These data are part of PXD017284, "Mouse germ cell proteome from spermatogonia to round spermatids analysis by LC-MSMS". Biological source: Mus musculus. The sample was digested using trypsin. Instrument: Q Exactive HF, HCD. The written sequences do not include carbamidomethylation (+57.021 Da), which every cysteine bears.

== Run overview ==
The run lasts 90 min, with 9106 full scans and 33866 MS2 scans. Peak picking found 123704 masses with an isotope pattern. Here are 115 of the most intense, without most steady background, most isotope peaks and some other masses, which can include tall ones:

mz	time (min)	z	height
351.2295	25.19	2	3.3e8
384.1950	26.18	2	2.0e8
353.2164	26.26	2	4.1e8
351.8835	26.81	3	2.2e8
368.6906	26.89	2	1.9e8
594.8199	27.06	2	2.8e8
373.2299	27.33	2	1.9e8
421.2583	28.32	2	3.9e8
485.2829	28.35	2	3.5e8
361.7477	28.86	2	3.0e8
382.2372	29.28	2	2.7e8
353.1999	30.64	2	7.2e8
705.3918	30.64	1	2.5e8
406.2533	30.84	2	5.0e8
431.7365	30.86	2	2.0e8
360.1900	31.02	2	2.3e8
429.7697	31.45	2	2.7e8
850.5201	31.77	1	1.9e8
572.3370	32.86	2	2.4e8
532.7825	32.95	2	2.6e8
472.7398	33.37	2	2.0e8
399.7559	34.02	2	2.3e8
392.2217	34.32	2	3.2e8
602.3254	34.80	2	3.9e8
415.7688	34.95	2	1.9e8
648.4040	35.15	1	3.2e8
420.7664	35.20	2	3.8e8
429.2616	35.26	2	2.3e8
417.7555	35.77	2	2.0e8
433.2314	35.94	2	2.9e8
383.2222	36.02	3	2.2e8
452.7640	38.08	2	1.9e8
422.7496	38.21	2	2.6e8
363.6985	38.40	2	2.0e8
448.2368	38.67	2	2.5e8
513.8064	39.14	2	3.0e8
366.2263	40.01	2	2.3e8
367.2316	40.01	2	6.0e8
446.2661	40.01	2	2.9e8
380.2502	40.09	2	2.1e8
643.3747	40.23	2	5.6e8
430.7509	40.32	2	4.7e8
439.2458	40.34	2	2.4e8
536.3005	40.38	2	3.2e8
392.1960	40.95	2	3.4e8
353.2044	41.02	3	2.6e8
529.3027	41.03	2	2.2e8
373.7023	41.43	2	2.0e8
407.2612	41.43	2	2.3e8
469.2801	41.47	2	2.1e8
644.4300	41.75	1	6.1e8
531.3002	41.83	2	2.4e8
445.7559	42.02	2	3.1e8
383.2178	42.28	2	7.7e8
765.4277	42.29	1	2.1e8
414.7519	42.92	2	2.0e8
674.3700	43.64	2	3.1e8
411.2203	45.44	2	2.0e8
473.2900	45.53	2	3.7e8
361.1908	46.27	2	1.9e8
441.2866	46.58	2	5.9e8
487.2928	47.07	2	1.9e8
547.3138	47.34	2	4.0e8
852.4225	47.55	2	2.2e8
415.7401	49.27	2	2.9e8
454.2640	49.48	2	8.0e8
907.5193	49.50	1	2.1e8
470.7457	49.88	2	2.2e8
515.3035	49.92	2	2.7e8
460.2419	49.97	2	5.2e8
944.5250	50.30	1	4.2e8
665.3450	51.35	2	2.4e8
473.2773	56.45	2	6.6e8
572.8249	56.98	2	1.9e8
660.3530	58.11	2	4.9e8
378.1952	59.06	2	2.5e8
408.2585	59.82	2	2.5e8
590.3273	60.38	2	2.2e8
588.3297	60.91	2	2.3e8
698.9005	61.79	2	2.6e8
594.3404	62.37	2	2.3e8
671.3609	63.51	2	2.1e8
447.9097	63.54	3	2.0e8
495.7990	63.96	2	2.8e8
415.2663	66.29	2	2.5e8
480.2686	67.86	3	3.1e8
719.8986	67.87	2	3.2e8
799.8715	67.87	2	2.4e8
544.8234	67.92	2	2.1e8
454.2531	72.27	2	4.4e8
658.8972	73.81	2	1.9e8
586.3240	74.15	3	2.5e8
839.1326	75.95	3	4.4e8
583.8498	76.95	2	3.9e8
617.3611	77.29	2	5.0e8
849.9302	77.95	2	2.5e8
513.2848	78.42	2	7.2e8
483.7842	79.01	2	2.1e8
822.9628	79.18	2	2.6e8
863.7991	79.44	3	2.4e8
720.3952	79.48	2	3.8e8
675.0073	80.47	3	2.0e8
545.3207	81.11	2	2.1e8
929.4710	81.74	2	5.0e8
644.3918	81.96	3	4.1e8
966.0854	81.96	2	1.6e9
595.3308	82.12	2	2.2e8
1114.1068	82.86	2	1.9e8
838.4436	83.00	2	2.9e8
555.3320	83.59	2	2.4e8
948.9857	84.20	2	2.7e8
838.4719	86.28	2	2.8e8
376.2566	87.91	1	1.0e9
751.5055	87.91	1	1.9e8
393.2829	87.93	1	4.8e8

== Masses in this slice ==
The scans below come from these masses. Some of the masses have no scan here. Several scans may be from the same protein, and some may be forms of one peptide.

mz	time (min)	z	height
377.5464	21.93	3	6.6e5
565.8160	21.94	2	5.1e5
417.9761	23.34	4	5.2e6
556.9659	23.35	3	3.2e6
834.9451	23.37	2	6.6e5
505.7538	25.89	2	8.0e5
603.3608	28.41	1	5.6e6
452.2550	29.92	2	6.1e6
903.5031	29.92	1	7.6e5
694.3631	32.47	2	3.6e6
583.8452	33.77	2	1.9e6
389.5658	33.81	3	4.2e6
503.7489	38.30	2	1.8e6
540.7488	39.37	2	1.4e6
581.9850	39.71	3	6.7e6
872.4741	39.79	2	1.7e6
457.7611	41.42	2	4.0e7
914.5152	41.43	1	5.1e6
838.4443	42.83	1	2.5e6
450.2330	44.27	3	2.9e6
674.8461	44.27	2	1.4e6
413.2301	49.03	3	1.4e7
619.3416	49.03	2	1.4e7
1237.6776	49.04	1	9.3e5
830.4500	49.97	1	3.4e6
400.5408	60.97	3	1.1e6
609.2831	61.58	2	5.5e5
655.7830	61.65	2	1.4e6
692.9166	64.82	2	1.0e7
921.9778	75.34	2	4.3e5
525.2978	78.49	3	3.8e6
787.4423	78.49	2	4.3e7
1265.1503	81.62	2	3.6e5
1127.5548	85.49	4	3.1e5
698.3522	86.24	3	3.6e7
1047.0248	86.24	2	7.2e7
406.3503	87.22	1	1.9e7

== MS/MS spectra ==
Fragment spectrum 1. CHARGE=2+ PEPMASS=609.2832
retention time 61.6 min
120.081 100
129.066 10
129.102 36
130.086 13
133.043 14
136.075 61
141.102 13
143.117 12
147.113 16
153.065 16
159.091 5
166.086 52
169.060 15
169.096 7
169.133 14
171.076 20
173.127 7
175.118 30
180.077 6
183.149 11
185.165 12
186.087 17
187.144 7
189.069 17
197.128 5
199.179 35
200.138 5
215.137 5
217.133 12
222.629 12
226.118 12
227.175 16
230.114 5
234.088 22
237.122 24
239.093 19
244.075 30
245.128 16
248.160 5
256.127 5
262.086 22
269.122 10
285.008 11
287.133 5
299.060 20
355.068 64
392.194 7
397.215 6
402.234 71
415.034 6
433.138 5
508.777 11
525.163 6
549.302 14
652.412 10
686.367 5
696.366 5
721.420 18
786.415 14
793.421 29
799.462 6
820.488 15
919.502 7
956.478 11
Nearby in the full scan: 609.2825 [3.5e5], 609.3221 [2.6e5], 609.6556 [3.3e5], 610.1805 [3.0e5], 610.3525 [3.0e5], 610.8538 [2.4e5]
Candidates, best first:
1. CTYPFFPGTK: 99%
From: Probable RNA-binding protein 46 (Rbm46, P86049)
Ions assigned:
y1+	147.113
y2+	248.160
y4+	402.234
y5+	549.302
y6+	696.366
y7+	793.421
y7++	397.215
y8+	956.478
b2+	262.086
y1-H2O+	129.102
y1-NH3+	130.086
b2-H2O+	244.075
a1+	133.043
a2+	234.088
int. PGT	256.127
int. PFF	392.194
immonium F	120.081
immonium Y	136.075

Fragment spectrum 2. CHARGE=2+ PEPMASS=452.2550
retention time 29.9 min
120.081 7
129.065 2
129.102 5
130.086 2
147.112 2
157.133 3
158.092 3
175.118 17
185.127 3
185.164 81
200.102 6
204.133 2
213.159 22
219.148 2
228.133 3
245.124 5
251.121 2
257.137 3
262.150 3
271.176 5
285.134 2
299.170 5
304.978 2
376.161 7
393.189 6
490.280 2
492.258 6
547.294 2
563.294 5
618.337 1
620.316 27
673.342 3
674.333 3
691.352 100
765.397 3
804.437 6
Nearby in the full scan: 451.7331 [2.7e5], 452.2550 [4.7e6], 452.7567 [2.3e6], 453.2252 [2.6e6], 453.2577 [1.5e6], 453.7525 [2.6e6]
Candidates, best first:
1. VIAGAVMSR: 99%
From: Centriole and centriolar satellite protein OFD1 (Ofd1, Q80Z25)
Ions assigned:
y1+	175.118
y2+	262.150
y3+	393.189
y4+	492.258
y5+	563.294
y6+	620.316
y7+	691.352
y8+	804.437
b2+	213.159
y1-NH3+	158.092
y2-NH3+	245.124
y3-NH3+	376.161
y7-H2O+	673.342
y7-NH3+	674.333
a2+	185.164
int. AG	129.065
int. IA-CO	157.133
int. IA	185.127
int. AGA	200.102
int. GAV	228.133
int. AGAV	299.170

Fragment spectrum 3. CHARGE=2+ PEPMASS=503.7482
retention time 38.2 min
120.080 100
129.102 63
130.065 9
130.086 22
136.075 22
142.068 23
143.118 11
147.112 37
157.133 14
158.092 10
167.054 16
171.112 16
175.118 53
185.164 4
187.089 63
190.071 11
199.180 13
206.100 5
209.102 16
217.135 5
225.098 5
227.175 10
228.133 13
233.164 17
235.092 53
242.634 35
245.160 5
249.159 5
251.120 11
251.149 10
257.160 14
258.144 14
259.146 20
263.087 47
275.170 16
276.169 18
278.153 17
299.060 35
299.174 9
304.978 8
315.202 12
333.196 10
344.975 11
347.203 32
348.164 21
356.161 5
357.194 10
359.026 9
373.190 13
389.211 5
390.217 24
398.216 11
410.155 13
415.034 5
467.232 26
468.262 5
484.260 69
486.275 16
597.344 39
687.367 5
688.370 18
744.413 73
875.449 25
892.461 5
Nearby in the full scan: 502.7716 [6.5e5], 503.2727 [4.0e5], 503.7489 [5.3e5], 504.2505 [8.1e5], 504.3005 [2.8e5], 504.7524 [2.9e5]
Candidates, best first:
1. MMFIHATR: 99%
From: F-box only protein 38 (Fbxo38, Q8BMI0)
Ions assigned:
y1+	175.118
y2+	276.169
y3+	347.203
y4+	484.260
y4++	242.634
y5+	597.344
y5++	299.174
y6+	744.413
y7+	875.449
b2+	263.087
b3+	410.155
y1-NH3+	158.092
y4-NH3+	467.232
a2+	235.092
int. HA	209.102
int. IH	251.149
int. FIH	398.216
immonium F	120.080

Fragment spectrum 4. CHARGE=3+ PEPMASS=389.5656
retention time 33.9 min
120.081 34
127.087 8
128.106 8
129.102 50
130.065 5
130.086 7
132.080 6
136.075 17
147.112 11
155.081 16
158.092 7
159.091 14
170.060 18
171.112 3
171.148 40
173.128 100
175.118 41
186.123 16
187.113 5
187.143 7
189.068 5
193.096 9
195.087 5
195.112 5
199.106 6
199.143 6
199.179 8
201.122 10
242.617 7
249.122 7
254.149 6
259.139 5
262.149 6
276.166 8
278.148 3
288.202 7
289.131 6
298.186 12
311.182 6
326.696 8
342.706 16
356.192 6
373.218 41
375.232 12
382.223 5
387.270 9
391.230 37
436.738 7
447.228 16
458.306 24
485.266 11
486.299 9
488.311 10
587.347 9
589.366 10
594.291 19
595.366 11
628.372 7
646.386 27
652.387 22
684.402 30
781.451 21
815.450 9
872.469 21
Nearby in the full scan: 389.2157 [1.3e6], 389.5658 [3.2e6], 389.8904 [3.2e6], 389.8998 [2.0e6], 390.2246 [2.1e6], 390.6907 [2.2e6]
Candidates, best first:
1. SLGKPPTLPTR: 99%
From: Probable RNA-binding protein 46 (Rbm46, P86049)
Ions assigned:
y1+	175.118
y2+	276.166
y3+	373.218
y3++	187.113
y4+	486.299
y5+	587.347
y6+	684.402
y6++	342.706
y7+	781.451
y7++	391.230
b2+	201.122
y1-NH3+	158.092
y2-NH3+	259.139
y3-NH3+	356.192
y7-H2O++	382.223
a2+	173.128

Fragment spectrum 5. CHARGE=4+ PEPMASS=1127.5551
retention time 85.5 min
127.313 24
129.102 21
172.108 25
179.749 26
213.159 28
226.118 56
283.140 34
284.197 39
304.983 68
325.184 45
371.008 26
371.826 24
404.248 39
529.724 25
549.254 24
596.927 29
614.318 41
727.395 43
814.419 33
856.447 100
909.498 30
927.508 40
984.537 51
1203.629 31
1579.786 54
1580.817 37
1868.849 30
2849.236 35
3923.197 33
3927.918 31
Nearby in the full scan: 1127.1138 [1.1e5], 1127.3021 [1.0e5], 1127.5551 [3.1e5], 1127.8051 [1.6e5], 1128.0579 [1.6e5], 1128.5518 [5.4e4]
Candidates, best first: not identified

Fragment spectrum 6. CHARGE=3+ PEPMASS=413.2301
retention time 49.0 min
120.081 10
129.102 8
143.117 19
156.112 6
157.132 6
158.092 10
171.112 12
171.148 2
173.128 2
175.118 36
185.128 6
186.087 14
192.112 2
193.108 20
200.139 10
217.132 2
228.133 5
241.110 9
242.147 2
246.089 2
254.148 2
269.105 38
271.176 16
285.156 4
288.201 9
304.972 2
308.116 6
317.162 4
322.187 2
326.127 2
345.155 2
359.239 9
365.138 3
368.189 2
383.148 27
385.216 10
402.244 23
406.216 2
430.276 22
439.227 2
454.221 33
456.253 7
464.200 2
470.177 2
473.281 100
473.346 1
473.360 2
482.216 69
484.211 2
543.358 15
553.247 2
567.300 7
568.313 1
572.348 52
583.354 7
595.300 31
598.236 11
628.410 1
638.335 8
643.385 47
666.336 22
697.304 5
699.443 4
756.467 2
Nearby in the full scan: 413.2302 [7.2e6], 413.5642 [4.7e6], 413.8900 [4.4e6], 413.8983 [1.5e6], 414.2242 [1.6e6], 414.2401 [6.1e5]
Candidates, best first:
1. HMGGVLAVANIR: 99%
From: Prolyl endopeptidase (Prep, Q9QUR6)
Ions assigned:
y1+	175.118
y2+	288.201
y3+	402.244
y4+	473.281
y5+	572.348
y6+	643.385
y7+	756.467
b2+	269.105
b3+	326.127
b4+	383.148
b5+	482.216
b6+	595.300
b7+	666.336
y1-NH3+	158.092
y2-NH3+	271.176
y3-NH3+	385.216
y4-NH3+	456.253
b3-H2O+	308.116
b4-H2O+	365.138
b5-H2O+	464.200
a2+	241.110
a5+	454.221
int. AV-CO	143.117
int. LA-CO	157.132
int. AV	171.112
int. LA	185.128
int. AN	186.087
int. NI-CO	200.139
int. NI	228.133
int. AVA	242.147
int. MGG	246.089
int. VAN	285.156
int. MGGV	345.155

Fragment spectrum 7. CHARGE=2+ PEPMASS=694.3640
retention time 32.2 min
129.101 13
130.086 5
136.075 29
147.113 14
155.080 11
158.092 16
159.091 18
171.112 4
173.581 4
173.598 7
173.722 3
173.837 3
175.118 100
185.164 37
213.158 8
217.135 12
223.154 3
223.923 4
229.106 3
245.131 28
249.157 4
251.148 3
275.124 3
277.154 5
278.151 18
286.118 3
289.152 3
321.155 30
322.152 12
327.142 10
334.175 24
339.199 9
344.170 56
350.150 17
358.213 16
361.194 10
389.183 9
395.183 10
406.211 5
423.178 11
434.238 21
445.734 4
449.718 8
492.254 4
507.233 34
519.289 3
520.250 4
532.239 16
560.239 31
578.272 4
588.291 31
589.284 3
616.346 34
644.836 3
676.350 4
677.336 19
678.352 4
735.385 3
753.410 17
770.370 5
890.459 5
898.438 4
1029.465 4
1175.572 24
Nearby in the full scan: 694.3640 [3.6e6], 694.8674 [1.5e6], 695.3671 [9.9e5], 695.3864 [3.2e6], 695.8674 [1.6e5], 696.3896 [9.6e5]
Candidates, best first:
1. VLPGMHHPIQMK: 99%
From: CUGBP Elav-like family member 1 (Celf1, P28659)
Ions assigned:
y1+	147.113
y2+	278.151
y3+	406.211
y4+	519.289
y5+	616.346
y6+	753.410
y7+	890.459
y7++	445.734
y10+	1175.572
y10++	588.291
y11++	644.836
b2+	213.158
y1-H2O+	129.101
y1-NH3+	130.086
y3-NH3+	389.183
a2+	185.164
int. PIQ	339.199
int. PGMH	423.178
int. PGMHH	560.239

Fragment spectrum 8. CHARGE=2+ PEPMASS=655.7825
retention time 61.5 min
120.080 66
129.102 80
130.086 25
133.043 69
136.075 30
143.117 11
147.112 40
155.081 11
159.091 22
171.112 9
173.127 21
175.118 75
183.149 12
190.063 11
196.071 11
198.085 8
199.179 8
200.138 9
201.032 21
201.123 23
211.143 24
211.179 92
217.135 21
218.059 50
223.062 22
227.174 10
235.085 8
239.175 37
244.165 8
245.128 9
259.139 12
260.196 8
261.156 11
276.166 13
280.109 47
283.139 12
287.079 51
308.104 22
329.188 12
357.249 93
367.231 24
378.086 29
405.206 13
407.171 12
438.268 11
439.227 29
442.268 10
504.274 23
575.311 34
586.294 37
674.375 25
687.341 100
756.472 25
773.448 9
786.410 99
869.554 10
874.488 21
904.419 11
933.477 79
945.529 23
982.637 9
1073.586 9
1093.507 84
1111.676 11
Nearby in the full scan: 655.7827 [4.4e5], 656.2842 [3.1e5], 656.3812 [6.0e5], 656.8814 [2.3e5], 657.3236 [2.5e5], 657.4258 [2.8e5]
Candidates, best first:
1. GCCFVTFYTR: 99%
From: CUGBP Elav-like family member 1 (Celf1, P28659) (or a close relative)
Ions assigned:
y1+	175.118
y2+	276.166
y3+	439.227
y4+	586.294
y5+	687.341
y6+	786.410
y7+	933.477
y8+	1093.507
b2+	218.059
b3+	378.086
y2-NH3+	259.139
a2+	190.063
int. CFV	407.171
immonium F	120.080
immonium C(cam)	133.043
immonium Y	136.075

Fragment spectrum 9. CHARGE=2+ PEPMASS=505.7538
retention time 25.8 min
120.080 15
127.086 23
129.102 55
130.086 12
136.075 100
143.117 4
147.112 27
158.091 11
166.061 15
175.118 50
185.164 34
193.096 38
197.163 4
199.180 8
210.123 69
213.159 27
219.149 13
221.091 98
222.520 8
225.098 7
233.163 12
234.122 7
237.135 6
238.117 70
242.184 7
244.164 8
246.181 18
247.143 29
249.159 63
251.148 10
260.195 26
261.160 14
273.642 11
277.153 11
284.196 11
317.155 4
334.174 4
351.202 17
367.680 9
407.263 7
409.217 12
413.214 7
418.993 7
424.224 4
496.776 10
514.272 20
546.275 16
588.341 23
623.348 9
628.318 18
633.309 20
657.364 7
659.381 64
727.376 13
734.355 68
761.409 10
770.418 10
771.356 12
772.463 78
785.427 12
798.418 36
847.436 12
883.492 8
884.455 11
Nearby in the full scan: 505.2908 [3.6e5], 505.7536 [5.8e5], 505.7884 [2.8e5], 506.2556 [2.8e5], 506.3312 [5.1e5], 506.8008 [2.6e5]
Candidates, best first:
1. YLTSHSFR: 99%
From: NEDD4-binding protein 2-like 2 (N4bp2, F8VQG7)
Ions assigned:
y1+	175.118
y3+	409.217
y4+	546.275
y4++	273.642
y5+	633.309
y5++	317.155
y6+	734.355
y6++	367.680
y7+	847.436
y7++	424.224
b2+	277.153
y1-NH3+	158.091
a2+	249.159
immonium F	120.080
immonium Y	136.075

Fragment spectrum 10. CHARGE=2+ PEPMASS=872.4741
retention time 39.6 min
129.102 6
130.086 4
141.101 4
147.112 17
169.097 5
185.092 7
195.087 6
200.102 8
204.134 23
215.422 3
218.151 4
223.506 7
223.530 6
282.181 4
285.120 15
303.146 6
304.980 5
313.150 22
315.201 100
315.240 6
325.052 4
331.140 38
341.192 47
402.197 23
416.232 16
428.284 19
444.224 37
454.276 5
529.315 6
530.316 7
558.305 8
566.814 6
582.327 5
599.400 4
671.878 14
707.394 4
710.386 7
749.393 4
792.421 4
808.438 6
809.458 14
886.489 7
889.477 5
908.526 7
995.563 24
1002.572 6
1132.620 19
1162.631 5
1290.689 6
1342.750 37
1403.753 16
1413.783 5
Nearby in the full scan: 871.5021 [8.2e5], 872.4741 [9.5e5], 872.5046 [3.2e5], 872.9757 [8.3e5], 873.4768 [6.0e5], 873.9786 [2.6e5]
Candidates, best first:
1. TTQAPLHSVVQQLHGK: 99%
From: Ribosomal protein S6 kinase alpha-1 (Rps6ka1, P18653)
Ions assigned:
y1+	147.112
y2+	204.134
y3+	341.192
y4+	454.276
y5+	582.327
y6+	710.386
y7+	809.458
y8+	908.526
y9+	995.563
y10+	1132.620
y10++	566.814
y12+	1342.750
y12++	671.878
y13+	1413.783
y13++	707.394
b4+	402.197
b7+	749.393
b11+	1162.631
b12+	1290.689
b13+	1403.753
y1-H2O+	129.102
y1-NH3+	130.086
y7-NH3+	792.421
y10-NH3++	558.305
b2-H2O+	185.092
b3-H2O+	313.150
int. AP-CO	141.101
int. AP	169.097
int. HG	195.087
int. QA	200.102
int. APL	282.181

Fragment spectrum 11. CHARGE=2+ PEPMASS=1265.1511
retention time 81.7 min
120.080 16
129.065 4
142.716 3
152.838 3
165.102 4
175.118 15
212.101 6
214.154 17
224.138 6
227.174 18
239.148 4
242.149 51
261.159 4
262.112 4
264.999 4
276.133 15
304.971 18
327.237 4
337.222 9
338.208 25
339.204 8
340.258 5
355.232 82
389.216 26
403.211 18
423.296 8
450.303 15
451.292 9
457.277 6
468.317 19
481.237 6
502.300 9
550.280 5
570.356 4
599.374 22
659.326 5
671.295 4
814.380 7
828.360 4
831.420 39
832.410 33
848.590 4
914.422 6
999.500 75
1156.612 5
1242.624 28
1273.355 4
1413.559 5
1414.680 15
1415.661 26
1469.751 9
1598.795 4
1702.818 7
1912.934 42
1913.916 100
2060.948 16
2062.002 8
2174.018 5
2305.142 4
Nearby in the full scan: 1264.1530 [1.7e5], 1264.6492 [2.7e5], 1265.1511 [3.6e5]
Candidates, best first:
1. QLLLFPNSTVGDSGVPAPPSFPMR as its M+2 isotope: 85%
From: RAF proto-oncogene serine/threonine-protein kinase (Raf1, Q99N57)
Ions assigned:
y1+	175.118
y3+	403.211
y4+	550.280
y7+	831.420
y9+	999.500
y12+	1242.624
y14+	1414.680
y19+	1912.934
b2+	242.149
b3+	355.232
b4+	468.317
y7-NH3+	814.380
b2-H2O+	224.138
b3-H2O+	337.222
b3-NH3+	338.208
b4-H2O+	450.303
b4-NH3+	451.292
a2+	214.154
a3+	327.237
int. PN	212.101
int. LL	227.174
int. LF	261.159
int. LLL	340.258
immonium F	120.080

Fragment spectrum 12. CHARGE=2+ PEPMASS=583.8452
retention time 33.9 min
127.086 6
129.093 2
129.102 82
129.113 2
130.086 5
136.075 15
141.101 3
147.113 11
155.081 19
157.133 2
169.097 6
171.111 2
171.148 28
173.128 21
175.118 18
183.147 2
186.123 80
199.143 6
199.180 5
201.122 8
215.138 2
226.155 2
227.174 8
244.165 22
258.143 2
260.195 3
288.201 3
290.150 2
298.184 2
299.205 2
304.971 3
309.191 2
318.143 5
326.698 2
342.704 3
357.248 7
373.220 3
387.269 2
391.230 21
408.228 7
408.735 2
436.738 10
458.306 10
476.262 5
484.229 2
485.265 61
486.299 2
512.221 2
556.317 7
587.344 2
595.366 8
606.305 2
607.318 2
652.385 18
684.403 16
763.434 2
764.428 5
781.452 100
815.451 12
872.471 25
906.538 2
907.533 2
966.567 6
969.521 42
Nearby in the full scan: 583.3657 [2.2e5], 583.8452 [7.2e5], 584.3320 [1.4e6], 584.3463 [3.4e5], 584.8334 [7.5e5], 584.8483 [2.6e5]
Same neutral mass as scan 4, in a different charge state and at about the same time. Shared peaks include that scan's y1+, y3+, y4+, y5+, y6+, y6++, y7+ and y7++.
Candidates, best first:
1. SLGKPPTLPTR: 99%
From: Probable RNA-binding protein 46 (Rbm46, P86049)
Ions assigned:
y1+	175.118
y3+	373.220
y4+	486.299
y5+	587.344
y6+	684.403
y6++	342.704
y7+	781.452
y7++	391.230
y9+	966.567
b2+	201.122
b3+	258.143
y7-NH3+	764.428
a2+	173.128
int. LGK	299.205
immonium R	129.113

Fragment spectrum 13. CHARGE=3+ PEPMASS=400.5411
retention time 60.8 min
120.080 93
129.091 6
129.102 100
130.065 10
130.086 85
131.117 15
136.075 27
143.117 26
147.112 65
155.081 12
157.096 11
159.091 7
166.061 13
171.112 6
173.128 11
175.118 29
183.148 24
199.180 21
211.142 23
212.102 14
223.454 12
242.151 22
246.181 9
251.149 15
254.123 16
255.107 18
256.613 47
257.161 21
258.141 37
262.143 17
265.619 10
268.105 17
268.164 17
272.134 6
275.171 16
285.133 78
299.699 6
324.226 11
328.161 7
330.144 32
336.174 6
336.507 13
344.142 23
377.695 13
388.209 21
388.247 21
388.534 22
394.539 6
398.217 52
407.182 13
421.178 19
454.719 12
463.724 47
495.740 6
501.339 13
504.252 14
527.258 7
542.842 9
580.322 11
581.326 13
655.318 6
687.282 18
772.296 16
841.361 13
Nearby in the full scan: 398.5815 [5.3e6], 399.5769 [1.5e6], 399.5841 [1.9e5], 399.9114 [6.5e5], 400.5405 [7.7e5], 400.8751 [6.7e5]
Candidates, best first:
1. DRPFFPGLVK, carrying an aluminium ion in place of three protons (+23.958 Da) at an undetermined site: 25%
From: Nucleoside diphosphate kinase B (Nme2, Q01768), if the peptide is right
Ions assigned:
y1+	147.112
y2+	246.181
b5+	687.282
b5++	344.142
b7+	841.361
b7++	421.178
b9++	527.258
y1-H2O+	129.102
y1-NH3+	130.086
precursor-H2O+++	394.539
int. PGL	268.164
immonium F	120.080

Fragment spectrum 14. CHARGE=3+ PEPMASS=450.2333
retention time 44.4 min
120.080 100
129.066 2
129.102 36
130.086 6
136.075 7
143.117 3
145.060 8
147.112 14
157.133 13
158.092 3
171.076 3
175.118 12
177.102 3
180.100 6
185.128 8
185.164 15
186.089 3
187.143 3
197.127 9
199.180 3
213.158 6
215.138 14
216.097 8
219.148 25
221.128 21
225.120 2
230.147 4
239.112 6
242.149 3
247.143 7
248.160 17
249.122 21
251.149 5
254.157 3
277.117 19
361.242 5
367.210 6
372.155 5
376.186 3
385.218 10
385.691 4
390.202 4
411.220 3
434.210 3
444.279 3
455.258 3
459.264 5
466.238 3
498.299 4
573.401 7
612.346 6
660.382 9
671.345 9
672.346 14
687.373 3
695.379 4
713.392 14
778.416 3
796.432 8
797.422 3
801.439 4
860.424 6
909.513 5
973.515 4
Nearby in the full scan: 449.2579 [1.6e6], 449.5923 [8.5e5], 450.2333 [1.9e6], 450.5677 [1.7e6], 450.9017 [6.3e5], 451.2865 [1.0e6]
Candidates, best first:
1. VFELM(ox)TNLHTK: 99%
From: Proteasome activator complex subunit 1 (Psme1, P97371)
Ions assigned:
y1+	147.112
y2+	248.160
y3+	385.218
y4+	498.299
y5+	612.346
y6+	713.392
y7+	860.424
y8+	973.515
b2+	247.143
b3+	376.186
y1-H2O+	129.102
y1-NH3+	130.086
y2-H2O+	230.147
y3-H2O+	367.210
y6-H2O+	695.379
y7-CH4SO+	796.432
y8-CH4SO+	909.513
a2+	219.148
int. FEL	390.202
int. TNLH	466.238
immonium F	120.080

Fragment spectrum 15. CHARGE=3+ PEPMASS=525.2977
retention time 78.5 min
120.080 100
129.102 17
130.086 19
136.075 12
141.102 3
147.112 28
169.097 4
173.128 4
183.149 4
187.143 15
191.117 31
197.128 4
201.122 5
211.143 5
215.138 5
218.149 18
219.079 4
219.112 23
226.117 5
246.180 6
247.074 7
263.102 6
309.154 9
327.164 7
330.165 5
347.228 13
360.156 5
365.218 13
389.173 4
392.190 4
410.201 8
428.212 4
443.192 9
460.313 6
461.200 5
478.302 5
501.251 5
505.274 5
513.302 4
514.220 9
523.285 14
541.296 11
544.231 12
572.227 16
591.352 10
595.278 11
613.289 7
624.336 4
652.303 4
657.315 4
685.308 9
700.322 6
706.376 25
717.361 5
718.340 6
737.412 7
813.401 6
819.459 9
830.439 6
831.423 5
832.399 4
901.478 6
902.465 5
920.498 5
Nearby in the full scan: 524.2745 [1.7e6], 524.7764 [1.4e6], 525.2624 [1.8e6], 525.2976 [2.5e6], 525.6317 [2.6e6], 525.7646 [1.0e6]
Candidates, best first:
1. IPAGTTLTLDMLTVK: 99%
From: N-acetylneuraminate-9-phosphate synthase (Nans, Q99J77)
Ions assigned:
y1+	147.112
y2+	246.180
y3+	347.228
y4+	460.313
y5+	591.352
y6+	706.376
y7+	819.459
y8+	920.498
b2+	211.143
b6+	541.296
y1-H2O+	129.102
y1-NH3+	130.086
b6-H2O+	523.285
b8-H2O+	737.412
a2+	183.149
a6+	513.302
int. PAG	226.117
int. PAGT	327.164
int. TLD	330.165
int. LDM	360.156
int. PAGTT	428.212

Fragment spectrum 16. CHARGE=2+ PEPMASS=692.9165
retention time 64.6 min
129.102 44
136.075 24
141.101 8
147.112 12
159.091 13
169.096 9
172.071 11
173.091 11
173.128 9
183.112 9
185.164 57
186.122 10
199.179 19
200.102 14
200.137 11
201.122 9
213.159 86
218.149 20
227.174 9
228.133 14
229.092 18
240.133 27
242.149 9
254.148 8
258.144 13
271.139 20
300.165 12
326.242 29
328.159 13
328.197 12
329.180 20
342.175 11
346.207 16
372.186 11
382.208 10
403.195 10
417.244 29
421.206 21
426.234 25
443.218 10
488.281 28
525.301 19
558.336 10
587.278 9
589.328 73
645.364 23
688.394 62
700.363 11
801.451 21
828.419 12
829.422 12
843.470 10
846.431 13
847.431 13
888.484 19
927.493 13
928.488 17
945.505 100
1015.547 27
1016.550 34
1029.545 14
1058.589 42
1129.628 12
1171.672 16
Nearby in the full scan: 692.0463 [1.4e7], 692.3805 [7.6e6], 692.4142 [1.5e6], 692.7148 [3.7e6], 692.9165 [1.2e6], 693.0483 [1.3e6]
Candidates, best first: unassigned
A peptide near this m/z would explain some peaks: EKYPSLQVIGGNVVTAAQAK, charge 3, m/z 691.71; its peaks: y1+ 147.112, y2+ 218.149, b2+ 258.144, y3+ 346.207, y4+ 417.244, b3+ 421.206, y5+ 488.281, y6+ 589.328, y7+ 688.394, b7+ 846.431, b8+ 945.505, y11+ 1015.547, b9+ 1058.589

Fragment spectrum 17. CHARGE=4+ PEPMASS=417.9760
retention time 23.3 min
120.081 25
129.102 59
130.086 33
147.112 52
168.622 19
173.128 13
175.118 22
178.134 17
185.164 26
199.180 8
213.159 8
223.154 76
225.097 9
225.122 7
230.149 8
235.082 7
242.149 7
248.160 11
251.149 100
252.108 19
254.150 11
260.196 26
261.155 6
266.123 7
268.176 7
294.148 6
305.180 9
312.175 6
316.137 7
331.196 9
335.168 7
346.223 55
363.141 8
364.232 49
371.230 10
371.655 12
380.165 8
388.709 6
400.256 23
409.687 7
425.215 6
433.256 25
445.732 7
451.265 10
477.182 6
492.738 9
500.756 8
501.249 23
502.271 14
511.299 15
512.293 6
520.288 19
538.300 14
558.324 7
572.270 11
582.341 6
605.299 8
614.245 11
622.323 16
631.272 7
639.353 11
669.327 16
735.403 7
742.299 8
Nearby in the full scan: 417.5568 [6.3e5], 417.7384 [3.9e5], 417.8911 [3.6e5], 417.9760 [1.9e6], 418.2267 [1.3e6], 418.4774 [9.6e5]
Candidates, best first:
1. HLISSLQNHNHQLK: 99%
From: E3 ubiquitin-protein ligase BRE1A (Rnf20, Q5DTM8) (or a close relative)
Ions assigned:
y1+	147.112
y2+	260.196
y5+	639.353
y6++	388.709
y7++	445.732
b2+	251.149
b3+	364.232
b4+	451.265
b5+	538.300
y1-H2O+	129.102
y1-NH3+	130.086
y3-NH3+	371.230
y5-NH3+	622.323
y8-NH3++	501.249
b3-H2O+	346.223
b4-H2O+	433.256
b5-H2O+	520.288
a2+	223.154
int. LQ	242.149
int. NH	252.108
int. HQ	266.123
int. QNH	380.165

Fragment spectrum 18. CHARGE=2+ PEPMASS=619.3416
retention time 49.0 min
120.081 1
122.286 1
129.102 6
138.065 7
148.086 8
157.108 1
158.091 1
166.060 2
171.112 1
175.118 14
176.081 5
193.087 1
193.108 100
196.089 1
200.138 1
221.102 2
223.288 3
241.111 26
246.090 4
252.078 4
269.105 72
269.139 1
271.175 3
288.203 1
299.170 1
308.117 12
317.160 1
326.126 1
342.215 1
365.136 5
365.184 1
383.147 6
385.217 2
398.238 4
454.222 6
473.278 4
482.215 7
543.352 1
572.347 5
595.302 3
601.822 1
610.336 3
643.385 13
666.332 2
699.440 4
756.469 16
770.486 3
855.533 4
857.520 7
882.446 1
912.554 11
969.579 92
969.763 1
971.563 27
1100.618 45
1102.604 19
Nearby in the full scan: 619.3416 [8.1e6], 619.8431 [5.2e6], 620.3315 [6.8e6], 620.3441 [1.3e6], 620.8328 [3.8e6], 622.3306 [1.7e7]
Same neutral mass as scan 6, in a different charge state and at about the same time. Shared peaks include scan 6's b6+, b7+, y1+, y2+, y4+, y5+, y6+ and y7+.
Candidates, best first:
1. HMGGVLAVANIR: 99%
From: Prolyl endopeptidase (Prep, Q9QUR6)
Ions assigned:
y1+	175.118
y2+	288.203
y4+	473.278
y5+	572.347
y6+	643.385
y7+	756.469
y8+	855.533
y9+	912.554
y10+	969.579
y11+	1100.618
b2+	269.105
b3+	326.126
b4+	383.147
b5+	482.215
b6+	595.302
b7+	666.332
y1-H2O+	157.108
y1-NH3+	158.091
y2-NH3+	271.175
y3-NH3+	385.217
b3-H2O+	308.117
b4-H2O+	365.136
a2+	241.111
a5+	454.222
precursor-H2O++	610.336
int. AV	171.112
int. MGG	246.090
int. ANI	299.170
int. VANI	398.238

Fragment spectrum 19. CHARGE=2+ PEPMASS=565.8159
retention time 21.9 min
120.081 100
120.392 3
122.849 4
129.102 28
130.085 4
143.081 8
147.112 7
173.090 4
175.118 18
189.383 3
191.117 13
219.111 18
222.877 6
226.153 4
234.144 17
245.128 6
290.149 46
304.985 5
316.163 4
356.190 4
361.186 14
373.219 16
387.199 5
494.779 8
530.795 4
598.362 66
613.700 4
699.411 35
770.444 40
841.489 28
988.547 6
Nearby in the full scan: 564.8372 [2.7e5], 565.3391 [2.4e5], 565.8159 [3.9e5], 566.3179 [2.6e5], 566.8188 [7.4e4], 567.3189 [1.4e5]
Candidates, best first:
1. AAFAATPKPTR: 99%
From: LIM/homeobox protein Lhx1 (Lhx1, P63006) (or a close relative)
Ions assigned:
y1+	175.118
y3+	373.219
y5+	598.362
y6+	699.411
y7+	770.444
y8+	841.489
y9+	988.547
y9++	494.779
b2+	143.081
b3+	290.149
b4+	361.186
y3-NH3+	356.190
int. AT	173.090
int. AF-CO	191.117
int. AF	219.111
int. PK	226.153
immonium F	120.081

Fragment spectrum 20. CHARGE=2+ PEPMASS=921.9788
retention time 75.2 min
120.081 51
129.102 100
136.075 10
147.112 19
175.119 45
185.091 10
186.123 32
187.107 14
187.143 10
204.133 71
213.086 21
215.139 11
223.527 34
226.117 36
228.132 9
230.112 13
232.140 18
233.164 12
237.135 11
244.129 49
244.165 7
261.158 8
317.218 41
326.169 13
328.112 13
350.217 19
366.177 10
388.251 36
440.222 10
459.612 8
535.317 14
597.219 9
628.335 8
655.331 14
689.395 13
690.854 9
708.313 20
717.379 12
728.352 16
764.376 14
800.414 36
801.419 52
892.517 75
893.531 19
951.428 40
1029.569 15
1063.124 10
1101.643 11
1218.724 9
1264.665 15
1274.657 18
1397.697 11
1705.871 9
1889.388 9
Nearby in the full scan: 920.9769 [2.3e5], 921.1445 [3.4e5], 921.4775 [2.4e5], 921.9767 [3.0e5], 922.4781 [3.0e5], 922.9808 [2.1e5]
Candidates, best first:
1. KDPDINMHPLFFALGK: 99%
From: Acyl-CoA (8-3)-desaturase (Fads1, Q920L1)
Ions assigned:
y1+	147.112
y2+	204.133
y3+	317.218
y4+	388.251
y5+	535.317
y8+	892.517
y9+	1029.569
y11+	1274.657
y14++	800.414
b2+	244.129
b8+	951.428
b12++	728.352
y1-H2O+	129.102
y2-H2O+	186.123
y2-NH3+	187.107
b2-H2O+	226.117
int. DP-CO	185.091
int. DP	213.086
int. IN	228.132
int. LF-CO	233.164
int. LF	261.158
int. PDI	326.169
int. DPD	328.112
int. FFA	366.177
int. PLFFAL	689.395
immonium F	120.081

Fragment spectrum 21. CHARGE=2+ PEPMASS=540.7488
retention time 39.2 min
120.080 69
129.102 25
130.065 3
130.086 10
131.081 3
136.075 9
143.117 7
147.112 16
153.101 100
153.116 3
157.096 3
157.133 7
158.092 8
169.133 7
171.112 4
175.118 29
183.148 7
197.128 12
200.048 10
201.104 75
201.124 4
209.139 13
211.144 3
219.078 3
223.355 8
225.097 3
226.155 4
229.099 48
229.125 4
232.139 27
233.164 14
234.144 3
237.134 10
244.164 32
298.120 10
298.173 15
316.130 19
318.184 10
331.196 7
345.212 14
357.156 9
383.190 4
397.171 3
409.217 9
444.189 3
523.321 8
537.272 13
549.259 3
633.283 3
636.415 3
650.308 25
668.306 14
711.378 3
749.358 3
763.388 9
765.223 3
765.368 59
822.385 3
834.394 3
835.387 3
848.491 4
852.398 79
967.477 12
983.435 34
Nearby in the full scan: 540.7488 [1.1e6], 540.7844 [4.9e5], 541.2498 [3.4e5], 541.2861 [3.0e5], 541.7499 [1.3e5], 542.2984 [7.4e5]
Candidates, best first:
1. PMSPMQYAR: 99%
From: Influenza virus NS1A-binding protein homolog (Ivns1abp, Q920Q8)
Ions assigned:
y1+	175.118
y3+	409.217
y4+	537.272
y5+	668.306
y6+	765.368
y6++	383.190
y7+	852.398
y8+	983.435
b2+	229.099
b3+	316.130
y1-NH3+	158.092
y2-NH3+	229.125
y7-H2O+	834.394
b3-H2O+	298.120
a2+	201.104
int. MS	219.078
int. PMQ	357.156
int. SPMQ	444.189
immonium Y	136.075

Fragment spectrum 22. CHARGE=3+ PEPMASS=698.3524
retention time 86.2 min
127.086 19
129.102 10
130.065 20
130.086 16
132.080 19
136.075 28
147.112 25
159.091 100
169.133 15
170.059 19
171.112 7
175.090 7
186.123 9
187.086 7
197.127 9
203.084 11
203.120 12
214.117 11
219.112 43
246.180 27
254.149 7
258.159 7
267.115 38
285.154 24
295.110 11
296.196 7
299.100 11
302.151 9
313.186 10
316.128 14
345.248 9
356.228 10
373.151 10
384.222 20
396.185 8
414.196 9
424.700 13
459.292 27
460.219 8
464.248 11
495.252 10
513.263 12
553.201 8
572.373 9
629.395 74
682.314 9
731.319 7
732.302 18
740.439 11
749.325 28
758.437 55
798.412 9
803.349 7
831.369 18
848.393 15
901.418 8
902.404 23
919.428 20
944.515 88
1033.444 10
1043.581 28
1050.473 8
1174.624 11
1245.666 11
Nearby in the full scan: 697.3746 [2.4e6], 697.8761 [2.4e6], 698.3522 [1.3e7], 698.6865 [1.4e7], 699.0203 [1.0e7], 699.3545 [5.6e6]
Candidates, best first:
1. YMNSGPVVAMVWEGLNVVK: 99%
From: Nucleoside diphosphate kinase B (Nme2, Q01768)
Ions assigned:
y1+	147.112
y2+	246.180
y3+	345.248
y4+	459.292
y5+	572.373
y6+	629.395
y7+	758.437
y8+	944.515
y9+	1043.581
y10+	1174.624
y11+	1245.666
b2+	295.110
b5+	553.201
b7+	749.325
b8+	848.393
b9+	919.428
b10+	1050.473
y1-H2O+	129.102
y1-NH3+	130.086
y8-NH3++	464.248
b7-H2O+	731.319
b7-NH3+	732.302
b8-NH3+	831.369
b9-H2O+	901.418
b9-NH3+	902.404
b10-NH3+	1033.444
a2+	267.115
int. PV-CO	169.133
int. VA	171.112
int. AM-CO	175.090
int. NV-CO	186.123
int. PV	197.127
int. AM	203.084
int. NV	214.117
int. GPV	254.149
int. GLN	285.154
int. PVV	296.196
int. VAM	302.151
int. NVV	313.186
int. WE	316.128
int. WEG	373.151
int. GLNV	384.222
int. EGLN	414.196
immonium Y	136.075
immonium W	159.091

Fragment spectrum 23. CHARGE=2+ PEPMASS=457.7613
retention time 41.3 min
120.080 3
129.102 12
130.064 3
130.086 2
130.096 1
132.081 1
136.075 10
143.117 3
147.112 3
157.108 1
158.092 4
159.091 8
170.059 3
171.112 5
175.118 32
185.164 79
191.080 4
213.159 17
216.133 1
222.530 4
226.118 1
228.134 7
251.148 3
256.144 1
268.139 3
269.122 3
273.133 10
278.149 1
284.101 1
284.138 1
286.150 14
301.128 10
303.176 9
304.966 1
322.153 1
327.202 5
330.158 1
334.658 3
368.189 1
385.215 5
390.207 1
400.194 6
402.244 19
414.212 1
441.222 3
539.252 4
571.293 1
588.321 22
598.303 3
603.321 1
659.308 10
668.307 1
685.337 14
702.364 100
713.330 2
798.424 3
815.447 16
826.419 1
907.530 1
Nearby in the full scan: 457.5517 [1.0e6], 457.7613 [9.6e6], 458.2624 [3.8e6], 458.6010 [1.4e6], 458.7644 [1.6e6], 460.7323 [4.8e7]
Candidates, best first:
1. VINWVQR: 99%
From: Influenza virus NS1A-binding protein homolog (Ivns1abp, Q920Q8)
Ions assigned:
y1+	175.118
y2+	303.176
y3+	402.244
y4+	588.321
y5+	702.364
y6+	815.447
b2+	213.159
b3+	327.202
y1-H2O+	157.108
y1-NH3+	158.092
y2-NH3+	286.150
y3-NH3+	385.215
y4-NH3+	571.293
y5-NH3+	685.337
y6-NH3+	798.424
a2+	185.164
int. IN	228.134
int. NW-CO	273.133
int. NW	301.128
int. NWV	400.194
int. INW	414.212
immonium W	159.091

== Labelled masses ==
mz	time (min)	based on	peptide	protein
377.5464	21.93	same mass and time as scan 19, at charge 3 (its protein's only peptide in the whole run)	AAFAATPKPTR	Lhx1 (or a close relative) (rests on one peptide)
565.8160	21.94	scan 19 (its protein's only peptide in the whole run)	AAFAATPKPTR	Lhx1 (or a close relative) (rests on one peptide)
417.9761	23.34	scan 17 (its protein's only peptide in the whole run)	HLISSLQNHNHQLK	Rnf20 (or a close relative) (rests on one peptide)
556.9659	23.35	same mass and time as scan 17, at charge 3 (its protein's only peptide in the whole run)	HLISSLQNHNHQLK	Rnf20 (or a close relative) (rests on one peptide)
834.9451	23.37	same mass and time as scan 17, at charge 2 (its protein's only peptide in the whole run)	HLISSLQNHNHQLK	Rnf20 (or a close relative) (rests on one peptide)
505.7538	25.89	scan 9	YLTSHSFR	N4bp2
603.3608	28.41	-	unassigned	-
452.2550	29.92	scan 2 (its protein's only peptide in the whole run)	VIAGAVMSR	Ofd1 (rests on one peptide)
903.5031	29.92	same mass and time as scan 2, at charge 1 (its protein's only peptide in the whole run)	VIAGAVMSR	Ofd1 (rests on one peptide)
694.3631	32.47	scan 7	VLPGMHHPIQMK	Celf1
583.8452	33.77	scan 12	SLGKPPTLPTR	Rbm46
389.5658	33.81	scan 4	SLGKPPTLPTR	Rbm46
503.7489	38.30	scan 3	MMFIHATR	Fbxo38
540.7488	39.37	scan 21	PMSPMQYAR	Ivns1abp
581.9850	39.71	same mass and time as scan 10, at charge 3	TTQAPLHSVVQQLHGK	Rps6ka1
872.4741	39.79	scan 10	TTQAPLHSVVQQLHGK	Rps6ka1
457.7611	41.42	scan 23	VINWVQR	Ivns1abp
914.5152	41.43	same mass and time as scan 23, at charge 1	VINWVQR	Ivns1abp
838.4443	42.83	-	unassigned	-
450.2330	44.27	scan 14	VFELM(ox)TNLHTK	Psme1
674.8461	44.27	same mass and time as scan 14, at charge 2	VFELM(ox)TNLHTK	Psme1
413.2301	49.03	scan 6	HMGGVLAVANIR	Prep
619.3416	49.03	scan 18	HMGGVLAVANIR	Prep
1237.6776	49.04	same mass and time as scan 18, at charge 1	HMGGVLAVANIR	Prep
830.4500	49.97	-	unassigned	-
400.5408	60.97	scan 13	DRPFFPGLVK plus an aluminium ion in place of three protons (+23.958 Da), site not determined (only a guess)	Nme2, if the peptide is right
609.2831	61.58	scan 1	CTYPFFPGTK	Rbm46
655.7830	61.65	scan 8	GCCFVTFYTR	Celf1 (or a close relative)
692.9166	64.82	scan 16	unassigned	-
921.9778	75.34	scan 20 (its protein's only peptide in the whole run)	KDPDINMHPLFFALGK	Fads1 (rests on one peptide)
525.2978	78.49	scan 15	IPAGTTLTLDMLTVK	Nans
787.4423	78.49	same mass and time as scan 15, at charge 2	IPAGTTLTLDMLTVK	Nans
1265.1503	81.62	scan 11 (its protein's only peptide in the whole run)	QLLLFPNSTVGDSGVPAPPSFPMR as its M+2 isotope	Raf1 (rests on one peptide)
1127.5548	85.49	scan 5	unassigned	-
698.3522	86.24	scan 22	YMNSGPVVAMVWEGLNVVK	Nme2
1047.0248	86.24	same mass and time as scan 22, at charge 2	YMNSGPVVAMVWEGLNVVK	Nme2
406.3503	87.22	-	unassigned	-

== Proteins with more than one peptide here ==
- Scans 1, 4 and 12: 2 peptides of Probable RNA-binding protein 46 (Rbm46, P86049). These scans cover residues 343-353 and 368-377 of its 533 residues.
- Scans 7 and 8: 2 peptides of CUGBP Elav-like family member 1 (Celf1, P28659). These scans cover residues 60-69 and 84-95 of its 486 residues. 1 of the peptides could also come from a close relative.
- Scans 21 and 23: 2 peptides of Influenza virus NS1A-binding protein homolog (Ivns1abp, Q920Q8). These scans cover residues 198-204 and 350-358 of its 642 residues.